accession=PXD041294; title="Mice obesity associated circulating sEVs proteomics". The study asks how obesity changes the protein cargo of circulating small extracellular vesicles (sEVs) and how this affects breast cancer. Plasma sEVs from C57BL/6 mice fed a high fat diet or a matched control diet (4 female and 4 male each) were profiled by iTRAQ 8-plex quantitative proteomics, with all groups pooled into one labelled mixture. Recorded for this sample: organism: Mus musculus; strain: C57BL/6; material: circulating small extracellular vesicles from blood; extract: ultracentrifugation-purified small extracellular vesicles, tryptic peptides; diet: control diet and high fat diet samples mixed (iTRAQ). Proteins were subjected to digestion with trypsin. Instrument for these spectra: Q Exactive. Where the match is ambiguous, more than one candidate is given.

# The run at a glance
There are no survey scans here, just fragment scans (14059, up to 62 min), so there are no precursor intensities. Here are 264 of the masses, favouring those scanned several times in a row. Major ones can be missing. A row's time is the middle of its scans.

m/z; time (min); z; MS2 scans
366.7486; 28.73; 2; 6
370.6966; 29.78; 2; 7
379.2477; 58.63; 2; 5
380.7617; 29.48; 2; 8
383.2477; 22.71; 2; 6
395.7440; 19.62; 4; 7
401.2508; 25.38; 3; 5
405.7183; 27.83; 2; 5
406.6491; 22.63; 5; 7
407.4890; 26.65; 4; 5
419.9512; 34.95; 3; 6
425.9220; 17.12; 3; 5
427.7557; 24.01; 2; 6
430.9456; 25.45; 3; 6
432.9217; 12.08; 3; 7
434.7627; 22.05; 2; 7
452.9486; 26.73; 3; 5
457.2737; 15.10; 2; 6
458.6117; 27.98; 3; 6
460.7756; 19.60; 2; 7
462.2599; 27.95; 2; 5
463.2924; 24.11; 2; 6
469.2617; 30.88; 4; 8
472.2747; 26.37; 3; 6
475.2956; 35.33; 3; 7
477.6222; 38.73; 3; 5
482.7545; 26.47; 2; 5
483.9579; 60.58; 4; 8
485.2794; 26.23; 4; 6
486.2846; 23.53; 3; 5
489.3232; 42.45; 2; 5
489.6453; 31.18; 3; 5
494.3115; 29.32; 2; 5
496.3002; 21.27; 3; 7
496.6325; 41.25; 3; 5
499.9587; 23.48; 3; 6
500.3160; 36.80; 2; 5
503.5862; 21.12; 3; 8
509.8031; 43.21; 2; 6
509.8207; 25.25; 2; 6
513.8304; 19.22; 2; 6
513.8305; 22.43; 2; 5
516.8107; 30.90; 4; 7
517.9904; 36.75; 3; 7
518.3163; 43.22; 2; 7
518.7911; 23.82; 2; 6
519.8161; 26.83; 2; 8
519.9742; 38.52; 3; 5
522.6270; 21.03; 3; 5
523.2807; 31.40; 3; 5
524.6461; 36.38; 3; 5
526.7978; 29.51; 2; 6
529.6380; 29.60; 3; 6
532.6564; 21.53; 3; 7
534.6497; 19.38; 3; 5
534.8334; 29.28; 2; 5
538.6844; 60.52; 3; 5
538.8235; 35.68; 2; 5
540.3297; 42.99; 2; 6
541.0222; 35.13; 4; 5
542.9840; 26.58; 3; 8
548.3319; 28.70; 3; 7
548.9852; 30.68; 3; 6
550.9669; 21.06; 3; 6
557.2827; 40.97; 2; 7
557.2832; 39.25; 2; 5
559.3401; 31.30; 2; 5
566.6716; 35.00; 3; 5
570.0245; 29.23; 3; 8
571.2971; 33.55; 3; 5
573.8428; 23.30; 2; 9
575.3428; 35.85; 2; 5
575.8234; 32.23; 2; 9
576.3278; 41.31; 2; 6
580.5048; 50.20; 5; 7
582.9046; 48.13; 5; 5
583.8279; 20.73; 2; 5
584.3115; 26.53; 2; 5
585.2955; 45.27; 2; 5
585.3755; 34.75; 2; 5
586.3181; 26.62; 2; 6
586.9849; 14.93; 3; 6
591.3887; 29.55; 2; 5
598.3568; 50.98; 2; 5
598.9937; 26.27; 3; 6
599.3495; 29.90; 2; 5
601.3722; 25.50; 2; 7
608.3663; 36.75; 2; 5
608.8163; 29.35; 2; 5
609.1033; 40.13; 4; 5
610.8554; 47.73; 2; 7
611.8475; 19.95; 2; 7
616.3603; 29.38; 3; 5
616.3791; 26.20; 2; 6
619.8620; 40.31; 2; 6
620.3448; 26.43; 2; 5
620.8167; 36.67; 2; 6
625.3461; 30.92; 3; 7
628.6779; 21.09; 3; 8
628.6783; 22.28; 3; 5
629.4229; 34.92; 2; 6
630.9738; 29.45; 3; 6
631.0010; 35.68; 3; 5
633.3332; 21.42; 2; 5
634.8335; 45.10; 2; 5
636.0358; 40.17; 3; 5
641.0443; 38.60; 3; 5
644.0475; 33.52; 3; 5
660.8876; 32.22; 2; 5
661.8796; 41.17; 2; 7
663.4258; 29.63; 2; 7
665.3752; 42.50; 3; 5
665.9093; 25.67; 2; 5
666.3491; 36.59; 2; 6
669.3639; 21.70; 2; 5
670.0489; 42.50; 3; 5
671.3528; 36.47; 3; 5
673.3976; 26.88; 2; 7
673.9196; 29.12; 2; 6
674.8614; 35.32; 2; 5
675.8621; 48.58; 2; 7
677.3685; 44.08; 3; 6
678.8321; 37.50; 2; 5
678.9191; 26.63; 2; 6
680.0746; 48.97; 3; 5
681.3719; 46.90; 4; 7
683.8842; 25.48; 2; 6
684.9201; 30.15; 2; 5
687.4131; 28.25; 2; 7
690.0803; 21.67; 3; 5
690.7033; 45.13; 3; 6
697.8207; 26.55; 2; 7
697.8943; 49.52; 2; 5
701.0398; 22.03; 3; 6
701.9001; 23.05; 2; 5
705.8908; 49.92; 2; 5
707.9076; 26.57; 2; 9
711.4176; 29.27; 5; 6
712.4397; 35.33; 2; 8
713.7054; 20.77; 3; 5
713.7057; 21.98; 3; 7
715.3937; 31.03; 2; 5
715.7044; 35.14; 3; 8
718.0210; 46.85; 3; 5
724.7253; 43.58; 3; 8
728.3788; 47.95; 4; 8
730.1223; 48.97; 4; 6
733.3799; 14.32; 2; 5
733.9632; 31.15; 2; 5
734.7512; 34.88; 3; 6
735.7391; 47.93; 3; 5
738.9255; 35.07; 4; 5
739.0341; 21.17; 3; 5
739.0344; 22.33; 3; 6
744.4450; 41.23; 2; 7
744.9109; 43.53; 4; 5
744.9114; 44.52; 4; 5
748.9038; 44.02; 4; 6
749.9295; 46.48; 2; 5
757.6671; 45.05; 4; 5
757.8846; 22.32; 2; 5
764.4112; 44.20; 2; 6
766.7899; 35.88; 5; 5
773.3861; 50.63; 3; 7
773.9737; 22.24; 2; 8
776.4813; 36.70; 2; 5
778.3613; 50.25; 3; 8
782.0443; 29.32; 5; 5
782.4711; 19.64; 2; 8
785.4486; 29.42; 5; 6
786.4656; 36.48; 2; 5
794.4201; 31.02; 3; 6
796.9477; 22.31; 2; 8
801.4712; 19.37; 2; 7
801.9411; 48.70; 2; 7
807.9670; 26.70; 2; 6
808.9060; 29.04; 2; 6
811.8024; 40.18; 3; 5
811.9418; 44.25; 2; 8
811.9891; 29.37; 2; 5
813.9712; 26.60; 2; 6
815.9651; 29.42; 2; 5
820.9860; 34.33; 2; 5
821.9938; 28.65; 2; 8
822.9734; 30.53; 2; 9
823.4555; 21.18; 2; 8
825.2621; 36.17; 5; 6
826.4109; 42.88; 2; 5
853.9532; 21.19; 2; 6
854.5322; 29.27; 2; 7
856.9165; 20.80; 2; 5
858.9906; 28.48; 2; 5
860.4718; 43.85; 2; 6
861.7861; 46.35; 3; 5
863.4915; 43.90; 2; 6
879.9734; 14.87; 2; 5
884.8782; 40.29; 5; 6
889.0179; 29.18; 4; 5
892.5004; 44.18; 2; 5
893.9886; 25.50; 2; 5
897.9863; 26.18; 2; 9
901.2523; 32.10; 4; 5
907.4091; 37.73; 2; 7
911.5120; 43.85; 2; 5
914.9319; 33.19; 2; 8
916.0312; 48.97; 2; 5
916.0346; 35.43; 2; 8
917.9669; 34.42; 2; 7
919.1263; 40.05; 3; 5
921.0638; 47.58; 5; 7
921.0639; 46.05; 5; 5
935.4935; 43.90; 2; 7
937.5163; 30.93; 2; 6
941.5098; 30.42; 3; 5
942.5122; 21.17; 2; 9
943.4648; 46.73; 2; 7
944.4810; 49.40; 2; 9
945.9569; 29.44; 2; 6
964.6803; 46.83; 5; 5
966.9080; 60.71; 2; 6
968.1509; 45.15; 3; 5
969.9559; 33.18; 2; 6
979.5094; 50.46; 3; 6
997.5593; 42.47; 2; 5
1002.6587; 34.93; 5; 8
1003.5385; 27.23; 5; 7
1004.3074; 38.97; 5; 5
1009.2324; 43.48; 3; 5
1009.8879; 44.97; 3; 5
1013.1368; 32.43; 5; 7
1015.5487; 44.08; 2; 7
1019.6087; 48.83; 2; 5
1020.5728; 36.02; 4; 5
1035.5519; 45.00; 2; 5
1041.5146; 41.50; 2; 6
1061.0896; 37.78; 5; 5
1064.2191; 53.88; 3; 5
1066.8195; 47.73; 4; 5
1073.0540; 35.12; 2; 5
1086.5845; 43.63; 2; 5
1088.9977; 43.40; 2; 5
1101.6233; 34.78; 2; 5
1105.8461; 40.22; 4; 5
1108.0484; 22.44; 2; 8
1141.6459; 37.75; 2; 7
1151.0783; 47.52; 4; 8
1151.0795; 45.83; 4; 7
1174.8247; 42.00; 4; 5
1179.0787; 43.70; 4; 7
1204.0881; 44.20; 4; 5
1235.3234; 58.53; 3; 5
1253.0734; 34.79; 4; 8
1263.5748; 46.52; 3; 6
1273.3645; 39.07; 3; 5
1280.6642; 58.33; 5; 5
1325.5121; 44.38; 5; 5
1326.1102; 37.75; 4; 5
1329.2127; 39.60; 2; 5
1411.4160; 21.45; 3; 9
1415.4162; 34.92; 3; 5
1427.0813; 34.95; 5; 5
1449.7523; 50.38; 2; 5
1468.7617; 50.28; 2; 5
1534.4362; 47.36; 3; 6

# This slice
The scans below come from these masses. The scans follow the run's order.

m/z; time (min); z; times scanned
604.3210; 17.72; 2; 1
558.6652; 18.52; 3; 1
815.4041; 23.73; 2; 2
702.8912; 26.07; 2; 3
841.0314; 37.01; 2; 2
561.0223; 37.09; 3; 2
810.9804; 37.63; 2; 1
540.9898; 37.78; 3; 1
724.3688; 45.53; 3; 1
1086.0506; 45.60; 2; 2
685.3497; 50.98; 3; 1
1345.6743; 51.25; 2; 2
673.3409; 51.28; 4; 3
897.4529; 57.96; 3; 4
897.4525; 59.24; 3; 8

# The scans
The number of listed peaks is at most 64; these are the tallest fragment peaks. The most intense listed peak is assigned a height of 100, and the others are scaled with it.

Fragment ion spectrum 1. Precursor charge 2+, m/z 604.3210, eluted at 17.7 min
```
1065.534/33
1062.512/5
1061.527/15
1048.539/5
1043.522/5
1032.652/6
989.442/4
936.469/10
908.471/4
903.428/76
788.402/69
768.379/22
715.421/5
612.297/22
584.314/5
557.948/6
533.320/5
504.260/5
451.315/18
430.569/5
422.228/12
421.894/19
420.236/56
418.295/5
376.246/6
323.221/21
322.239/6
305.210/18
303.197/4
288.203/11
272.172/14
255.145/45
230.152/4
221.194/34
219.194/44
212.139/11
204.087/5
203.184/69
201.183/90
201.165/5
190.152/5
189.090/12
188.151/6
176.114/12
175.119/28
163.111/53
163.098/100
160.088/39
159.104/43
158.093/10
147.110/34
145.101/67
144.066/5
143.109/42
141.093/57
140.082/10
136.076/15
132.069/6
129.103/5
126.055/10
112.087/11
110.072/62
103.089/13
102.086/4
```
Candidates:
#1 [iTRAQ8plex]-DGFSGPAPR, probability 0.99
Interpreted peaks:
- 175.119: y1
- 272.172: y2
- 584.314: y6
- 788.402: y8
- 420.236: b1
- 768.379: b5
- 936.469: b7
- 158.093: y1-NH3
- 255.145: y2-NH3
- 908.471: a7
- 112.087: imm R-NH3
- 305.210: tag ion

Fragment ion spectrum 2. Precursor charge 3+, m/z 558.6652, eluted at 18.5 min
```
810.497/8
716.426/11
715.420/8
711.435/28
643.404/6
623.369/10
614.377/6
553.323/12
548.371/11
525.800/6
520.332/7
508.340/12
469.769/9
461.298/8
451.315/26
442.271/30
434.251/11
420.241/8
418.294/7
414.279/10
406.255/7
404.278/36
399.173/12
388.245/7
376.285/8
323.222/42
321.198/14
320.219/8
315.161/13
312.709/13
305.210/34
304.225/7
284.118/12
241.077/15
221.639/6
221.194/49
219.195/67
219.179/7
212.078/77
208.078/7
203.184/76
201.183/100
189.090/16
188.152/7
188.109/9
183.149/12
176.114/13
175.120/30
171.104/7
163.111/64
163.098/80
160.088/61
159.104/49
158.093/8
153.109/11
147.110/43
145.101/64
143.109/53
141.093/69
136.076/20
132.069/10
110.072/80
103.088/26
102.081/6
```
Candidates:
#1 [iTRAQ8plex]-HPITNAIDGK[iTRAQ8plex], probability 0.90
Interpreted peaks:
- 451.315: y1
- 508.340: y2
- 623.369: y3
- 442.271: b1
- 221.639: b1++
- 434.251: b5++
- 469.769: b6++
- 414.279: a1
- 110.072: imm H
- 305.210: tag ion

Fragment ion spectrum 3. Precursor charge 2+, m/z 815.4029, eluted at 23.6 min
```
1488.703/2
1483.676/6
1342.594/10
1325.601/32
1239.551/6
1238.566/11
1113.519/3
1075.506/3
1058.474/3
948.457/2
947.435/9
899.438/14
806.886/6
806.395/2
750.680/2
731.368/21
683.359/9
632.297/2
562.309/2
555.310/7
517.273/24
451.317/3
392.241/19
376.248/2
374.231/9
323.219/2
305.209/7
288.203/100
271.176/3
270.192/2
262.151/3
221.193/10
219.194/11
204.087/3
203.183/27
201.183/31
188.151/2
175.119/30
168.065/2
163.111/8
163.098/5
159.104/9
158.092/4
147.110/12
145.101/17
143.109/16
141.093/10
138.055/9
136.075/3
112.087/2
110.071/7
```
Candidates:
#1 [iTRAQ8plex]-SYQTDVDNDLR, probability 0.99
Interpreted peaks:
- 175.119: y1
- 288.203: y2
- 517.273: y4
- 632.297: y5
- 731.368: y6
- 947.435: y8
- 1075.506: y9
- 1238.566: y10
- 392.241: b1
- 555.310: b2
- 683.359: b3
- 899.438: b5
- 1113.519: b7
- 1342.594: b9
- 158.092: y1-NH3
- 270.192: y2-H2O
- 271.176: y2-NH3
- 1058.474: y9-NH3
- 1325.601: b9-NH3
- 806.395: prec-H2O++
- 806.886: prec-NH3++
- 112.087: imm R-NH3
- 136.075: imm Y

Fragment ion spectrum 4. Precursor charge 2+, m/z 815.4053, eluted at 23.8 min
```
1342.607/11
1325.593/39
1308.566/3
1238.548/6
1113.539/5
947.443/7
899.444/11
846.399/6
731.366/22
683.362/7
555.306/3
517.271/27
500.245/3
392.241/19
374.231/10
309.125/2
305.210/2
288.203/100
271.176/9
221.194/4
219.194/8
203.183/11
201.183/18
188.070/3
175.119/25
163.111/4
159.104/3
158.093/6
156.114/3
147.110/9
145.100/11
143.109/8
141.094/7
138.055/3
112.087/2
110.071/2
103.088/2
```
The same precursor as scan 3 and at about the same time. Recurring here: that scan's b7, b9, y1, y2, y4, y6, y8 and y10.
Candidates:
#1 [iTRAQ8plex]-SYQTDVDNDLR, probability 0.99
Interpreted peaks:
- 175.119: y1
- 288.203: y2
- 517.271: y4
- 731.366: y6
- 846.399: y7
- 947.443: y8
- 1238.548: y10
- 392.241: b1
- 555.306: b2
- 683.362: b3
- 899.444: b5
- 1113.539: b7
- 1342.607: b9
- 158.093: y1-NH3
- 271.176: y2-NH3
- 500.245: y4-NH3
- 1325.593: b9-NH3
- 112.087: imm R-NH3
- 305.210: tag ion

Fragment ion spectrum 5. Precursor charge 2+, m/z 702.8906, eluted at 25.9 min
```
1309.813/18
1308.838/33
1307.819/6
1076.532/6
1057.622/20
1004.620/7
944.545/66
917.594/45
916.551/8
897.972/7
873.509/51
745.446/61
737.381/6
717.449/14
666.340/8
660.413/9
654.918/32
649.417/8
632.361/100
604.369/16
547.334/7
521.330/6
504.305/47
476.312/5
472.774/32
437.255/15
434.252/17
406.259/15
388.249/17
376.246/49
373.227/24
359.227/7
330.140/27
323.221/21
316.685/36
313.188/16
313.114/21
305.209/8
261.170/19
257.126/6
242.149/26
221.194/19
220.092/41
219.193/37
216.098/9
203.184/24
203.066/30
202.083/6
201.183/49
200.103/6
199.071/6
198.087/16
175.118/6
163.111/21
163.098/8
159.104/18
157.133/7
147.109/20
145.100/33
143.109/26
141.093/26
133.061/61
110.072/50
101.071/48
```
Candidates:
#1 [iTRAQ8plex]-AQQIQALQSN, probability 0.99
Interpreted peaks:
- 133.061: y1
- 220.092: y2
- 376.246: b1
- 504.305: b2
- 632.361: b3
- 745.446: b4
- 873.509: b5
- 944.545: b6
- 1057.622: b7
- 202.083: y2-H2O
- 203.066: y2-NH3
- 330.140: y3-H2O
- 476.312: a2
- 604.369: a3
- 717.449: a4
- 916.551: a6
- 313.188: internal IQA
- 101.071: imm Q
- 305.209: tag ion

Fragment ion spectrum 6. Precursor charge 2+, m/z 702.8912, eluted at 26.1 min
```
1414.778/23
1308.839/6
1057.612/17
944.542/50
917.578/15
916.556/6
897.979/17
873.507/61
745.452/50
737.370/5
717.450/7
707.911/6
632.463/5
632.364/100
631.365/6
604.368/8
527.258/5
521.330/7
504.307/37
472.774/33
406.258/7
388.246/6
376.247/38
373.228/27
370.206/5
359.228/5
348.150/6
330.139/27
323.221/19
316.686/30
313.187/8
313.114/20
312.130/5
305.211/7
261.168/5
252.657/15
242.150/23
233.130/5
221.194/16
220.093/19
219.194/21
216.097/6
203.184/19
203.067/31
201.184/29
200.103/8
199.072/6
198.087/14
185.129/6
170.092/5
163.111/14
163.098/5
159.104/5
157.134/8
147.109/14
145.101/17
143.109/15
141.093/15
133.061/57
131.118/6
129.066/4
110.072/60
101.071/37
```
The same precursor as scan 5 and at about the same time. Recurring here: scan 5's b1, b2, b3, b4, b5, b6, y1 and y2.
Candidates:
#1 [iTRAQ8plex]-AQQIQALQSN, probability 0.99
Interpreted peaks:
- 133.061: y1
- 220.093: y2
- 348.150: y3
- 376.247: b1
- 504.307: b2
- 632.364: b3
- 745.452: b4
- 873.507: b5
- 944.542: b6
- 203.067: y2-NH3
- 330.139: y3-H2O
- 604.368: a3
- 717.450: a4
- 157.134: internal AL-CO
- 185.129: internal AL
- 198.087: internal QS-H2O
- 200.103: internal QA
- 216.097: internal QS
- 242.150: internal QI
- 313.187: internal IQA
- 370.206: internal QQI
- 101.071: imm Q
- 305.211: tag ion

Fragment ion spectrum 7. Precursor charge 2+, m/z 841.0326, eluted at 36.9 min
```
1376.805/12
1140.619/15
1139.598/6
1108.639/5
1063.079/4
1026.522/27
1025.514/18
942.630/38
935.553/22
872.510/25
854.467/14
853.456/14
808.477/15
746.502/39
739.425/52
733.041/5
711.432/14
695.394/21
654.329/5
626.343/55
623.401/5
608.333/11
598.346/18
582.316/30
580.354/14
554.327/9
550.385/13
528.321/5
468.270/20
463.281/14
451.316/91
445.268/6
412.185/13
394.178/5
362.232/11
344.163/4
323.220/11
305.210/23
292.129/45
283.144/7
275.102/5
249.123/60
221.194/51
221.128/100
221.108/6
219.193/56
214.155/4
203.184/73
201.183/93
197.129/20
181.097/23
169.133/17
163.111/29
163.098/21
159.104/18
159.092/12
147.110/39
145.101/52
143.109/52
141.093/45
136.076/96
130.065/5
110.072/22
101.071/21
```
Candidates:
#1 [iTRAQ8plex]-GTYIPVPVVK[iTRAQ8plex], probability 0.99
Interpreted peaks:
- 451.316: y1
- 550.385: y2
- 746.502: y4
- 942.630: y6
- 362.232: b1
- 463.281: b2
- 626.343: b3
- 739.425: b4
- 935.553: b6
- 445.268: b2-H2O
- 608.333: b3-H2O
- 598.346: a3
- 711.432: a4
- 136.076: imm Y
- 305.210: tag ion

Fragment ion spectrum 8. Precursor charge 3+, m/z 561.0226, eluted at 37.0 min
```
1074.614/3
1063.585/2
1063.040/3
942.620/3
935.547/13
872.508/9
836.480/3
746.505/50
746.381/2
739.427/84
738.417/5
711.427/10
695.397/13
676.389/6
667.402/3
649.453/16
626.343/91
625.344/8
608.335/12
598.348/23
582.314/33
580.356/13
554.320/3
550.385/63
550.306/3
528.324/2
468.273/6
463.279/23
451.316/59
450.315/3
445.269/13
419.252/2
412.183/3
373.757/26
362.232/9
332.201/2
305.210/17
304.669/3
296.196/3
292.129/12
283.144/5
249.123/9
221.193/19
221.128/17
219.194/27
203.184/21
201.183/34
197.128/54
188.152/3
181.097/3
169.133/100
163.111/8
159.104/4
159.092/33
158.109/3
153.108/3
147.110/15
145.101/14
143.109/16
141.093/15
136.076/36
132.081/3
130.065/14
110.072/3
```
The same neutral mass as scan 7, in a different charge state and at about the same time. The peaks in common include that scan's b2, b3, b4, b6, y1, y2, y4 and y6.
Candidates:
#1 [iTRAQ8plex]-GTYIPVPVVK[iTRAQ8plex], probability 0.99
Interpreted peaks:
- 451.316: y1
- 550.385: y2
- 649.453: y3
- 746.505: y4
- 373.757: y4++
- 942.620: y6
- 362.232: b1
- 463.279: b2
- 626.343: b3
- 739.427: b4
- 836.480: b5
- 935.547: b6
- 445.269: b2-H2O
- 608.335: b3-H2O
- 598.348: a3
- 711.427: a4
- 169.133: internal PV-CO
- 197.128: internal PV
- 296.196: internal VPV
- 136.076: imm Y
- 305.210: tag ion

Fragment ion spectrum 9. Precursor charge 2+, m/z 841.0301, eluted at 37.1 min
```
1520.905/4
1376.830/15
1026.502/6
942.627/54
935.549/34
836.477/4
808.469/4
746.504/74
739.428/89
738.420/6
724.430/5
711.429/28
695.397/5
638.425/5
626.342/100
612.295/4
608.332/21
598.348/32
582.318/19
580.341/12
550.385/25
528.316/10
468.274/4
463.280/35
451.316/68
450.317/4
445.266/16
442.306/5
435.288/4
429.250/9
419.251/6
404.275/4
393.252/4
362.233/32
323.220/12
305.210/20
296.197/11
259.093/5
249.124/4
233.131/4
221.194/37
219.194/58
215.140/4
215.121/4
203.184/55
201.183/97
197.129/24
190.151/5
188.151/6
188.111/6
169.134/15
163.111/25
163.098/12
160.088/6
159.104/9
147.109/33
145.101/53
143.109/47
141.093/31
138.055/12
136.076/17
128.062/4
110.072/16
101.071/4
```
Same neutral mass as scan 8, in a different charge state and at about the same time. The peaks in common include scan 8's b3, b4, b5, b6, y1, y2, y4 and y6.
Candidates:
#1 [iTRAQ8plex]-GTYIPVPVVK[iTRAQ8plex], probability 0.99
Interpreted peaks:
- 451.316: y1
- 550.385: y2
- 746.504: y4
- 942.627: y6
- 362.233: b1
- 463.280: b2
- 626.342: b3
- 739.428: b4
- 836.477: b5
- 935.549: b6
- 445.266: b2-H2O
- 608.332: b3-H2O
- 435.288: a2
- 598.348: a3
- 711.429: a4
- 169.134: internal PV-CO
- 197.129: internal PV
- 296.197: internal VPV
- 136.076: imm Y
- 305.210: tag ion

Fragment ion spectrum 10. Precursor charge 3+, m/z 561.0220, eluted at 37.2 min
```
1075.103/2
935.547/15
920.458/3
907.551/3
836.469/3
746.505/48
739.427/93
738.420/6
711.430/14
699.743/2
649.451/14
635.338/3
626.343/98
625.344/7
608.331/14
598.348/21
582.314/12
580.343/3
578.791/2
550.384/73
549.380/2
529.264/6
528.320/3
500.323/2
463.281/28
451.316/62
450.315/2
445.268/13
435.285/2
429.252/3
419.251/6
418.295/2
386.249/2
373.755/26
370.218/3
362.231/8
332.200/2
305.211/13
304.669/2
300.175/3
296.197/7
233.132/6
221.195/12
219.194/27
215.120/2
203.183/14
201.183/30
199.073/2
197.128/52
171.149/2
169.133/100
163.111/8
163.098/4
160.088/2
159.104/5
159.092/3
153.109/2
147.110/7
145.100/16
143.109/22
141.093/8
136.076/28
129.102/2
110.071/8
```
Same neutral mass as scan 9, in a different charge state and at about the same time. Shared peaks include that scan's b1, b2, b3, b4, b6, y1, y2 and y4.
Candidates:
#1 [iTRAQ8plex]-GTYIPVPVVK[iTRAQ8plex], probability 0.99
Interpreted peaks:
- 451.316: y1
- 550.384: y2
- 649.451: y3
- 746.505: y4
- 373.755: y4++
- 362.231: b1
- 463.281: b2
- 626.343: b3
- 739.427: b4
- 935.547: b6
- 445.268: b2-H2O
- 608.331: b3-H2O
- 435.285: a2
- 598.348: a3
- 711.430: a4
- 907.551: a6
- 169.133: internal PV-CO
- 197.128: internal PV
- 296.197: internal VPV
- 136.076: imm Y
- 305.211: tag ion

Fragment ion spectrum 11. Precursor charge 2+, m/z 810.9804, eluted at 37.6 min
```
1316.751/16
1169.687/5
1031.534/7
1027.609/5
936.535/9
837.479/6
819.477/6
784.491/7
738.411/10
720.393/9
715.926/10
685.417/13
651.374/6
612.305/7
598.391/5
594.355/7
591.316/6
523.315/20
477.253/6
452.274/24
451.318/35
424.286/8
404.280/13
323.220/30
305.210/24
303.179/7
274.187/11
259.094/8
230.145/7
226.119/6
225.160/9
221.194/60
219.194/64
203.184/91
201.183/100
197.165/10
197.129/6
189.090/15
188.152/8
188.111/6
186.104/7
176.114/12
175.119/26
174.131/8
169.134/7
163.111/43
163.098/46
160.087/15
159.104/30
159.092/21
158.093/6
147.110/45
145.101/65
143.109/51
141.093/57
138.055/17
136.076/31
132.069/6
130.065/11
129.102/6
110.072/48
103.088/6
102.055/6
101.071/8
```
Candidates:
#1 [iTRAQ8plex]-FAAGSVVSFK[iTRAQ8plex], probability 0.90
Interpreted peaks:
- 451.318: y1
- 598.391: y2
- 685.417: y3
- 784.491: y4
- 1027.609: y7
- 1169.687: y9
- 452.274: b1
- 523.315: b2
- 594.355: b3
- 651.374: b4
- 738.411: b5
- 837.479: b6
- 936.535: b7
- 720.393: b5-H2O
- 819.477: b6-H2O
- 424.286: a1
- 305.210: tag ion

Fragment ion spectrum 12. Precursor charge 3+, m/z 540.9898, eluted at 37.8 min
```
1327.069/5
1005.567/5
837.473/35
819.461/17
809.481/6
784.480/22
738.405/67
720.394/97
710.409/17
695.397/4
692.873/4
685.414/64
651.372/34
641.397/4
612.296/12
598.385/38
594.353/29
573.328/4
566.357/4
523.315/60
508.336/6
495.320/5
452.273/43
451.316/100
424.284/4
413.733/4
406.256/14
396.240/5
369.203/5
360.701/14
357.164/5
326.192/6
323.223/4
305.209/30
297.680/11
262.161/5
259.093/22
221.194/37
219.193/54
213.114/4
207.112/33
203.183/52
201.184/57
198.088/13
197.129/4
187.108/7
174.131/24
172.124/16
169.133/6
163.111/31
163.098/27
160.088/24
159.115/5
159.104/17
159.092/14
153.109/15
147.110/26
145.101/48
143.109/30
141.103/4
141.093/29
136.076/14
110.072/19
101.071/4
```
Same neutral mass as scan 11, at another charge and at about the same time. The peaks in common include that scan's b3, b4, b5, b6, y1, y2, y3 and y4.
Candidates:
#1 [iTRAQ8plex]-FAAGSVVSFK[iTRAQ8plex], probability 0.99
Interpreted peaks:
- 451.316: y1
- 598.385: y2
- 685.414: y3
- 784.480: y4
- 452.273: b1
- 523.315: b2
- 594.353: b3
- 651.372: b4
- 738.405: b5
- 837.473: b6
- 720.394: b5-H2O
- 819.461: b6-H2O
- 1005.567: b8-H2O
- 424.284: a1
- 495.320: a2
- 566.357: a3
- 710.409: a5
- 809.481: a6
- 187.108: internal SV
- 305.209: tag ion

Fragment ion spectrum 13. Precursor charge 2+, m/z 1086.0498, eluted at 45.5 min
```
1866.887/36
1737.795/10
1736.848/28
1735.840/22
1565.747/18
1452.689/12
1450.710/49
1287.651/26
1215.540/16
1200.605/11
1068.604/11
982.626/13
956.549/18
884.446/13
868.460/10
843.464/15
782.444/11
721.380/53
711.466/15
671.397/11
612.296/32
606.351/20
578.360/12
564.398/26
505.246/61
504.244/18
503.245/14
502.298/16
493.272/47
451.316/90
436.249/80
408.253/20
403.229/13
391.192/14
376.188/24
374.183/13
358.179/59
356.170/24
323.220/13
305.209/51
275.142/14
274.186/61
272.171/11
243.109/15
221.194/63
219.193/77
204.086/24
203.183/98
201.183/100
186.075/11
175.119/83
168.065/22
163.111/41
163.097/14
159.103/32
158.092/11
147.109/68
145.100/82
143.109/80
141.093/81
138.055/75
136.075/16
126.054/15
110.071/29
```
Candidates:
#1 [iTRAQ8plex]-MGLDYSDEINQVVEVR, probability 0.99
Interpreted peaks:
- 175.119: y1
- 274.186: y2
- 403.229: y3
- 502.298: y4
- 843.464: y7
- 956.549: y8
- 1200.605: y10
- 1287.651: y11
- 1450.710: y12
- 1565.747: y13
- 1735.840: y15
- 436.249: b1
- 493.272: b2
- 606.351: b3
- 721.380: b4
- 884.446: b5
- 1215.540: b8
- 158.092: y1-NH3
- 408.253: a1
- 578.360: a3
- 136.075: imm Y
- 305.209: tag ion
- 1736.848: y15 isotope

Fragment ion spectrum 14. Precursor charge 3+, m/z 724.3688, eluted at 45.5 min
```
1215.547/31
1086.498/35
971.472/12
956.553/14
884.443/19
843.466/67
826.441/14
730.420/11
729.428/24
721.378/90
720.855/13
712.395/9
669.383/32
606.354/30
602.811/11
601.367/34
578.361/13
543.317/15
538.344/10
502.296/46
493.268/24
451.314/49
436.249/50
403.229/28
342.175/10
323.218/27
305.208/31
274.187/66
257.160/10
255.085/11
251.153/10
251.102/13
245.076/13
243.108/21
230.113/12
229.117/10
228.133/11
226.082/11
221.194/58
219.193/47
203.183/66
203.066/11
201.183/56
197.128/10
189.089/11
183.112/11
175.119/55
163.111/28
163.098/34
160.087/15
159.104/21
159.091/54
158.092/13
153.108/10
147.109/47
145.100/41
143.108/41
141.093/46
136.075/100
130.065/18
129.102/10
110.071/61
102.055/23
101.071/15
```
Same neutral mass as scan 13, at another charge and at about the same time. Shared peaks include scan 13's b5, b8, y1, y2, y3, y4, y7 and y8.
Candidates:
#1 [iTRAQ8plex]-MGLDYSDEINQVVEVR, probability 0.99
Interpreted peaks:
- 175.119: y1
- 274.187: y2
- 403.229: y3
- 502.296: y4
- 601.367: y5
- 729.428: y6
- 843.466: y7
- 956.553: y8
- 436.249: b1
- 493.268: b2
- 606.354: b3
- 721.378: b4
- 884.443: b5
- 971.472: b6
- 1086.498: b7
- 1215.547: b8
- 158.092: y1-NH3
- 257.160: y2-NH3
- 712.395: y6-NH3
- 826.441: y7-NH3
- 578.361: a3
- 203.066: internal SD
- 228.133: internal IN
- 229.117: internal LD
- 243.108: internal NQ
- 245.076: internal DE
- 251.102: internal YS
- 342.175: internal NQV
- 101.071: imm Q
- 102.055: imm E
- 136.075: imm Y

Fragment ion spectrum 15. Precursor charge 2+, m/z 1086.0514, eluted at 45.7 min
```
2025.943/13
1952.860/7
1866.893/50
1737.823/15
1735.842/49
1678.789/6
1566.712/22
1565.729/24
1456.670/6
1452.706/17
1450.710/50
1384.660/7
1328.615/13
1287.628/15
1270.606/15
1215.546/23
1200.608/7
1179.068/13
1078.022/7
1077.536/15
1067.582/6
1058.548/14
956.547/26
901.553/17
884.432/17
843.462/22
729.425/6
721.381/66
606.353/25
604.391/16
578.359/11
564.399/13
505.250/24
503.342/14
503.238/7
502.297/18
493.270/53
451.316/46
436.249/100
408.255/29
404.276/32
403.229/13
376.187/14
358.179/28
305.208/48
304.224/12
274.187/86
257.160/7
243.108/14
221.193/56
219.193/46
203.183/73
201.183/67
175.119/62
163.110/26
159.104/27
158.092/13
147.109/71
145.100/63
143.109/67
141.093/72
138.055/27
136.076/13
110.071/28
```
Same precursor as scan 13 and at about the same time. Recurring here: scan 13's y4, y7, y8, y10, y11, y12, y13 and y15.
Candidates:
#1 [iTRAQ8plex]-MGLDYSDEINQVVEVR, probability 0.99
Interpreted peaks:
- 175.119: y1
- 274.187: y2
- 403.229: y3
- 502.297: y4
- 729.425: y6
- 843.462: y7
- 956.547: y8
- 1200.608: y10
- 1287.628: y11
- 1450.710: y12
- 1565.729: y13
- 1678.789: y14
- 1735.842: y15
- 436.249: b1
- 493.270: b2
- 606.353: b3
- 721.381: b4
- 884.432: b5
- 1215.546: b8
- 1328.615: b9
- 158.092: y1-NH3
- 257.160: y2-NH3
- 1067.582: y9-H2O
- 1270.606: y11-NH3
- 408.255: a1
- 578.359: a3
- 1077.536: prec-NH3++
- 243.108: internal NQ
- 136.076: imm Y
- 305.208: tag ion

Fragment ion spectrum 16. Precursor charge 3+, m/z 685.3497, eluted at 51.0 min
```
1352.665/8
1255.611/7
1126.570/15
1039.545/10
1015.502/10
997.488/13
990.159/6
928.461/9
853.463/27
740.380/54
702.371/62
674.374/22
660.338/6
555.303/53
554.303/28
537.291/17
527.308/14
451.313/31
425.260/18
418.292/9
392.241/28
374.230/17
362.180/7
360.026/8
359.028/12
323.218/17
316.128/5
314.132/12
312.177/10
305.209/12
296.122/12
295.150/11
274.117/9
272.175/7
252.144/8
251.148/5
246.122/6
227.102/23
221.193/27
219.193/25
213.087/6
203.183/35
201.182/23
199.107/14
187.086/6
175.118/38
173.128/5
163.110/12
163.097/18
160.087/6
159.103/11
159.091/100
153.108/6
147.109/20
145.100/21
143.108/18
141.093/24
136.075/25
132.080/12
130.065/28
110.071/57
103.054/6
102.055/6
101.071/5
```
Candidates:
#1 [iTRAQ8plex]-SYFPESWLWEIHR, probability 0.99
Interpreted peaks:
- 175.118: y1
- 312.177: y2
- 425.260: y3
- 554.303: y4
- 740.380: y5
- 853.463: y6
- 1039.545: y7
- 1126.570: y8
- 1255.611: y9
- 1352.665: y10
- 392.241: b1
- 555.303: b2
- 702.371: b3
- 928.461: b5
- 1015.502: b6
- 295.150: y2-NH3
- 362.180: y5-NH3++
- 537.291: b2-H2O
- 997.488: b6-H2O
- 527.308: a2
- 674.374: a3
- 199.107: internal PE-CO
- 227.102: internal PE
- 246.122: internal SW-CO
- 251.148: internal IH
- 274.117: internal SW
- 296.122: internal PES-H2O
- 314.132: internal PES
- 316.128: internal WE
- 102.055: imm E
- 110.071: imm H
- 136.075: imm Y
- 159.091: imm W
- 305.209: tag ion

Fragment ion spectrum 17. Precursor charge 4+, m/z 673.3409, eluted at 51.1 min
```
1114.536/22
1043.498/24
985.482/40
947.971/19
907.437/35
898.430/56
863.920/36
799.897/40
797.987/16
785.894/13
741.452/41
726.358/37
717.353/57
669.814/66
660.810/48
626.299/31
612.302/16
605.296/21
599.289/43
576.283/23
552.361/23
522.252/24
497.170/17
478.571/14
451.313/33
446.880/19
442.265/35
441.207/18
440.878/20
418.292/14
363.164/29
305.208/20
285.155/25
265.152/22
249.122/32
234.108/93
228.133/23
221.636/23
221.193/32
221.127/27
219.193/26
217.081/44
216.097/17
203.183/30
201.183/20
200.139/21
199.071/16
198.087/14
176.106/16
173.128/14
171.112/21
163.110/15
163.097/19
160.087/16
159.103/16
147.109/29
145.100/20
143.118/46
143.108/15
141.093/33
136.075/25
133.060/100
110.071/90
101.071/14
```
Candidates:
#1 [iTRAQ8plex]-HSLGDNDAHSIFQSVGINIFTN, probability 0.99
Interpreted peaks:
- 133.060: y1
- 234.108: y2
- 442.265: b1
- 221.636: b1++
- 265.152: b2++
- 1043.498: b7
- 522.252: b7++
- 1114.536: b8
- 626.299: b9++
- 669.814: b10++
- 446.880: b10+++
- 726.358: b11++
- 799.897: b12++
- 863.920: b13++
- 576.283: b13+++
- 907.437: b14++
- 605.296: b14+++
- 985.482: b16++
- 216.097: y2-H2O
- 217.081: y2-NH3
- 363.164: y3-H2O
- 660.810: b10-H2O++
- 717.353: b11-H2O++
- 898.430: b14-H2O++
- 947.971: b15-H2O++
- 143.118: internal LG-CO
- 171.112: internal LG
- 200.139: internal IN-CO
- 221.127: internal FT-CO
- 228.133: internal IN
- 249.122: internal FT
- 285.155: internal GIN
- 101.071: imm Q
- 110.071: imm H
- 305.208: tag ion

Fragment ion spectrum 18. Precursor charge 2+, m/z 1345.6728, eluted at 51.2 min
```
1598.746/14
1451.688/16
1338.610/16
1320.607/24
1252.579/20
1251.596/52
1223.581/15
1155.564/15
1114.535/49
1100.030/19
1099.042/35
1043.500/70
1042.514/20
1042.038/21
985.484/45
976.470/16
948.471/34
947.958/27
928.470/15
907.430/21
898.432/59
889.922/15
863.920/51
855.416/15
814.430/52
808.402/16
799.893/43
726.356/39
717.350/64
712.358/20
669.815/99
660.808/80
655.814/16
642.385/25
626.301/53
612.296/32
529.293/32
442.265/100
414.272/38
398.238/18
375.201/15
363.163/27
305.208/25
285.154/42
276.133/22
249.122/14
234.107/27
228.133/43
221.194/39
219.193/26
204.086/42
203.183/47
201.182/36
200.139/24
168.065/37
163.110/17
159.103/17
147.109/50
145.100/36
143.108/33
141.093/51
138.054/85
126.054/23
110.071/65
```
The same neutral mass as scan 17, in a different charge state and at about the same time. The peaks in common include scan 17's b7, b8, b11++, b12++, b13++, b14++, b16++ and y2.
Candidates:
#1 [iTRAQ8plex]-HSLGDNDAHSIFQSVGINIFTN, probability 0.99
Interpreted peaks:
- 234.107: y2
- 442.265: b1
- 529.293: b2
- 642.385: b3
- 814.430: b5
- 928.470: b6
- 1043.500: b7
- 1114.535: b8
- 1251.596: b9
- 1338.610: b10
- 1451.688: b11
- 726.356: b11++
- 799.893: b12++
- 863.920: b13++
- 907.430: b14++
- 985.484: b16++
- 1099.042: b18++
- 363.163: y3-H2O
- 1320.607: b10-H2O
- 717.350: b11-H2O++
- 855.416: b13-NH3++
- 898.432: b14-H2O++
- 947.958: b15-H2O++
- 976.470: b16-H2O++
- 414.272: a1
- 200.139: internal IN-CO
- 228.133: internal IN
- 249.122: internal FT
- 276.133: internal FQ
- 285.154: internal GIN
- 375.201: internal NIF
- 398.238: internal GINI
- 110.071: imm H
- 305.208: tag ion

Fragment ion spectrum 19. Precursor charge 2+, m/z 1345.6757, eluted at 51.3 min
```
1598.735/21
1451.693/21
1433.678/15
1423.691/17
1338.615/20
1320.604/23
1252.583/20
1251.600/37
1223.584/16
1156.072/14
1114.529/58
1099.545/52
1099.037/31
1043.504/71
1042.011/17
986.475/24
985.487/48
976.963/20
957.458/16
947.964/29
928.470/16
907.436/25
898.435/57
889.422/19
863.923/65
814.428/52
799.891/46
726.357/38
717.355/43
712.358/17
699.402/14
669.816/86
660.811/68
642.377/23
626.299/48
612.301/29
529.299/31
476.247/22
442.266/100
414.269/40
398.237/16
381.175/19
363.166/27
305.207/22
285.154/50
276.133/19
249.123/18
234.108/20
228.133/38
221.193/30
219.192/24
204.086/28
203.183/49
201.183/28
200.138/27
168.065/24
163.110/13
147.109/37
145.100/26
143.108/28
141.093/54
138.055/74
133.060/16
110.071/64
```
The same neutral mass as scan 17, in a different charge state and at about the same time. The peaks in common include scan 17's b8, b11++, b12++, b13++, b14++, b16++, y1 and y2.
Candidates:
#1 [iTRAQ8plex]-HSLGDNDAHSIFQSVGINIFTN, probability 0.99
Interpreted peaks:
- 133.060: y1
- 234.108: y2
- 381.175: y3
- 442.266: b1
- 529.299: b2
- 642.377: b3
- 699.402: b4
- 814.428: b5
- 928.470: b6
- 1043.504: b7
- 1114.529: b8
- 1251.600: b9
- 1338.615: b10
- 1451.693: b11
- 726.357: b11++
- 799.891: b12++
- 863.923: b13++
- 907.436: b14++
- 985.487: b16++
- 1042.011: b17++
- 1099.037: b18++
- 363.166: y3-H2O
- 476.247: y4-H2O
- 1320.604: b10-H2O
- 1433.678: b11-H2O
- 717.355: b11-H2O++
- 898.435: b14-H2O++
- 947.964: b15-H2O++
- 976.963: b16-NH3++
- 414.269: a1
- 200.138: internal IN-CO
- 228.133: internal IN
- 249.123: internal FT
- 276.133: internal FQ
- 285.154: internal GIN
- 398.237: internal GINI
- 110.071: imm H
- 305.207: tag ion
- 1099.545: b18++ isotope

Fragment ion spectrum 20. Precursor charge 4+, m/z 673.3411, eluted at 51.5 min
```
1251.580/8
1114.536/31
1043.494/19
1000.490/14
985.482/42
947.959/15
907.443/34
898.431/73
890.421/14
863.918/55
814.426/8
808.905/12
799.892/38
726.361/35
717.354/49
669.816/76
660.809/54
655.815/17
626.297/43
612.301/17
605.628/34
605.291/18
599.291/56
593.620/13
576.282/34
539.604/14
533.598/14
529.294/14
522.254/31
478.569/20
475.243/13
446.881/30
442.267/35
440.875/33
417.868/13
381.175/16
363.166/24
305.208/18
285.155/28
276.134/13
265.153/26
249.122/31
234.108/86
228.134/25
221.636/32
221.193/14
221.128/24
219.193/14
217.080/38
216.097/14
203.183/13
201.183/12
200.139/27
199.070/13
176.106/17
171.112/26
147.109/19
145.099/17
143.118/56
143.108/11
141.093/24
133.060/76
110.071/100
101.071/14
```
The same precursor as scan 17 and at about the same time. Recurring here: scan 17's b12++, b13++, b13+++, b14++, b14+++, b16++, y1 and y2.
Candidates:
#1 [iTRAQ8plex]-HSLGDNDAHSIFQSVGINIFTN, probability 0.99
Interpreted peaks:
- 133.060: y1
- 234.108: y2
- 381.175: y3
- 442.267: b1
- 221.636: b1++
- 529.294: b2
- 265.153: b2++
- 814.426: b5
- 1043.494: b7
- 522.254: b7++
- 1114.536: b8
- 1251.580: b9
- 626.297: b9++
- 417.868: b9+++
- 669.816: b10++
- 446.881: b10+++
- 726.361: b11++
- 799.892: b12++
- 533.598: b12+++
- 863.918: b13++
- 576.282: b13+++
- 907.443: b14++
- 605.291: b14+++
- 985.482: b16++
- 216.097: y2-H2O
- 217.080: y2-NH3
- 363.166: y3-H2O
- 660.809: b10-H2O++
- 717.354: b11-H2O++
- 898.431: b14-H2O++
- 947.959: b15-H2O++
- 143.118: internal LG-CO
- 171.112: internal LG
- 200.139: internal IN-CO
- 221.128: internal FT-CO
- 228.134: internal IN
- 249.122: internal FT
- 276.134: internal FQ
- 285.155: internal GIN
- 101.071: imm Q
- 110.071: imm H
- 305.208: tag ion
- 605.628: b14+++ isotope

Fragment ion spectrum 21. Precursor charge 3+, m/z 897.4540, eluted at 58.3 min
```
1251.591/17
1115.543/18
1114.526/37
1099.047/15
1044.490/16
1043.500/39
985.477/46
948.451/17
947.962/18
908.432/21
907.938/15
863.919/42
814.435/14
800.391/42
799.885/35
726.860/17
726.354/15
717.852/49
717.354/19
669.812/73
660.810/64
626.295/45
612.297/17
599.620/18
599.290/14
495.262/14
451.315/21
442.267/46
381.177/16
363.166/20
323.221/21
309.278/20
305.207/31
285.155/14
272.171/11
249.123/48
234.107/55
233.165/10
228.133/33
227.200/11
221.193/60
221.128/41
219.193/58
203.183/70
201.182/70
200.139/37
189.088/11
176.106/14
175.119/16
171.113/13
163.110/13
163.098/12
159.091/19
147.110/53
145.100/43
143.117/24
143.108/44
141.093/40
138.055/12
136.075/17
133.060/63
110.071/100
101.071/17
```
The same neutral mass as scan 19, in a different charge state, but 7 min later. The peaks in common include scan 19's b11++, b12++, b13++, b16++, b18++, y1, y2 and y3.
Candidates:
#1 [iTRAQ8plex]-HSLGDNDAHSIFQSVGINIFTN, probability 0.99
Interpreted peaks:
- 133.060: y1
- 234.107: y2
- 381.177: y3
- 442.267: b1
- 814.435: b5
- 1043.500: b7
- 1114.526: b8
- 1251.591: b9
- 626.295: b9++
- 669.812: b10++
- 726.354: b11++
- 799.885: b12++
- 863.919: b13++
- 985.477: b16++
- 1099.047: b18++
- 363.166: y3-H2O
- 660.810: b10-H2O++
- 717.354: b11-H2O++
- 717.852: b11-NH3++
- 947.962: b15-H2O++
- 948.451: b15-NH3++
- 143.117: internal LG-CO
- 171.113: internal LG
- 200.139: internal IN-CO
- 221.128: internal FT-CO
- 228.133: internal IN
- 249.123: internal FT
- 285.155: internal GIN
- 101.071: imm Q
- 110.071: imm H
- 726.860: b11++ isotope
- 800.391: b12++ isotope

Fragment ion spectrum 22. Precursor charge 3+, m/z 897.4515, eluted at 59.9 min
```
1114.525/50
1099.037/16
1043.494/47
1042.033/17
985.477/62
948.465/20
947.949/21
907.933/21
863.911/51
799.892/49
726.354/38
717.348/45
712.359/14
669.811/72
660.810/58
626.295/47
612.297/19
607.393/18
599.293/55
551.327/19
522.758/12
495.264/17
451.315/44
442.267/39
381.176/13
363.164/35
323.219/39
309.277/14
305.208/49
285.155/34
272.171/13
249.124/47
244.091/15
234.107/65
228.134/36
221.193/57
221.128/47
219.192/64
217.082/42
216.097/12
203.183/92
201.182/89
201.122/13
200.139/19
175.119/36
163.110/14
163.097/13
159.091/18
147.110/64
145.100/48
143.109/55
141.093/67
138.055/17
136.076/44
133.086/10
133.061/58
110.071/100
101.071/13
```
Same neutral mass as scan 18, at another charge, but 9 min later. Shared peaks include scan 18's b7, b8, b11++, b12++, b13++, b16++, b18++ and y2.
Candidates:
#1 [iTRAQ8plex]-HSLGDNDAHSIFQSVGINIFTN, probability 0.99
Interpreted peaks:
- 133.061: y1
- 234.107: y2
- 381.176: y3
- 442.267: b1
- 1043.494: b7
- 1114.525: b8
- 626.295: b9++
- 669.811: b10++
- 726.354: b11++
- 799.892: b12++
- 863.911: b13++
- 985.477: b16++
- 1042.033: b17++
- 1099.037: b18++
- 216.097: y2-H2O
- 217.082: y2-NH3
- 363.164: y3-H2O
- 660.810: b10-H2O++
- 717.348: b11-H2O++
- 947.949: b15-H2O++
- 948.465: b15-NH3++
- 201.122: internal SL
- 285.155: internal GIN
- 101.071: imm Q
- 110.071: imm H
- 305.208: tag ion

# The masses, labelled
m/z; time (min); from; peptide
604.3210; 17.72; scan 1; [iTRAQ8plex]-DGFSGPAPR
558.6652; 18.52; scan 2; [iTRAQ8plex]-HPITNAIDGK[iTRAQ8plex]
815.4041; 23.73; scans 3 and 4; [iTRAQ8plex]-SYQTDVDNDLR
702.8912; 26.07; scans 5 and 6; [iTRAQ8plex]-AQQIQALQSN
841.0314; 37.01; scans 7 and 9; [iTRAQ8plex]-GTYIPVPVVK[iTRAQ8plex]
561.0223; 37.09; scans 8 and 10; [iTRAQ8plex]-GTYIPVPVVK[iTRAQ8plex]
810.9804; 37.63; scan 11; [iTRAQ8plex]-FAAGSVVSFK[iTRAQ8plex]
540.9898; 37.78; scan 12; [iTRAQ8plex]-FAAGSVVSFK[iTRAQ8plex]
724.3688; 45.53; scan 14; [iTRAQ8plex]-MGLDYSDEINQVVEVR
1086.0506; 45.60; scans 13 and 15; [iTRAQ8plex]-MGLDYSDEINQVVEVR
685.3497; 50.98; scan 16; [iTRAQ8plex]-SYFPESWLWEIHR
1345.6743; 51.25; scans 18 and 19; [iTRAQ8plex]-HSLGDNDAHSIFQSVGINIFTN
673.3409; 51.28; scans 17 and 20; [iTRAQ8plex]-HSLGDNDAHSIFQSVGINIFTN
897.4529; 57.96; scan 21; [iTRAQ8plex]-HSLGDNDAHSIFQSVGINIFTN
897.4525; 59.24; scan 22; [iTRAQ8plex]-HSLGDNDAHSIFQSVGINIFTN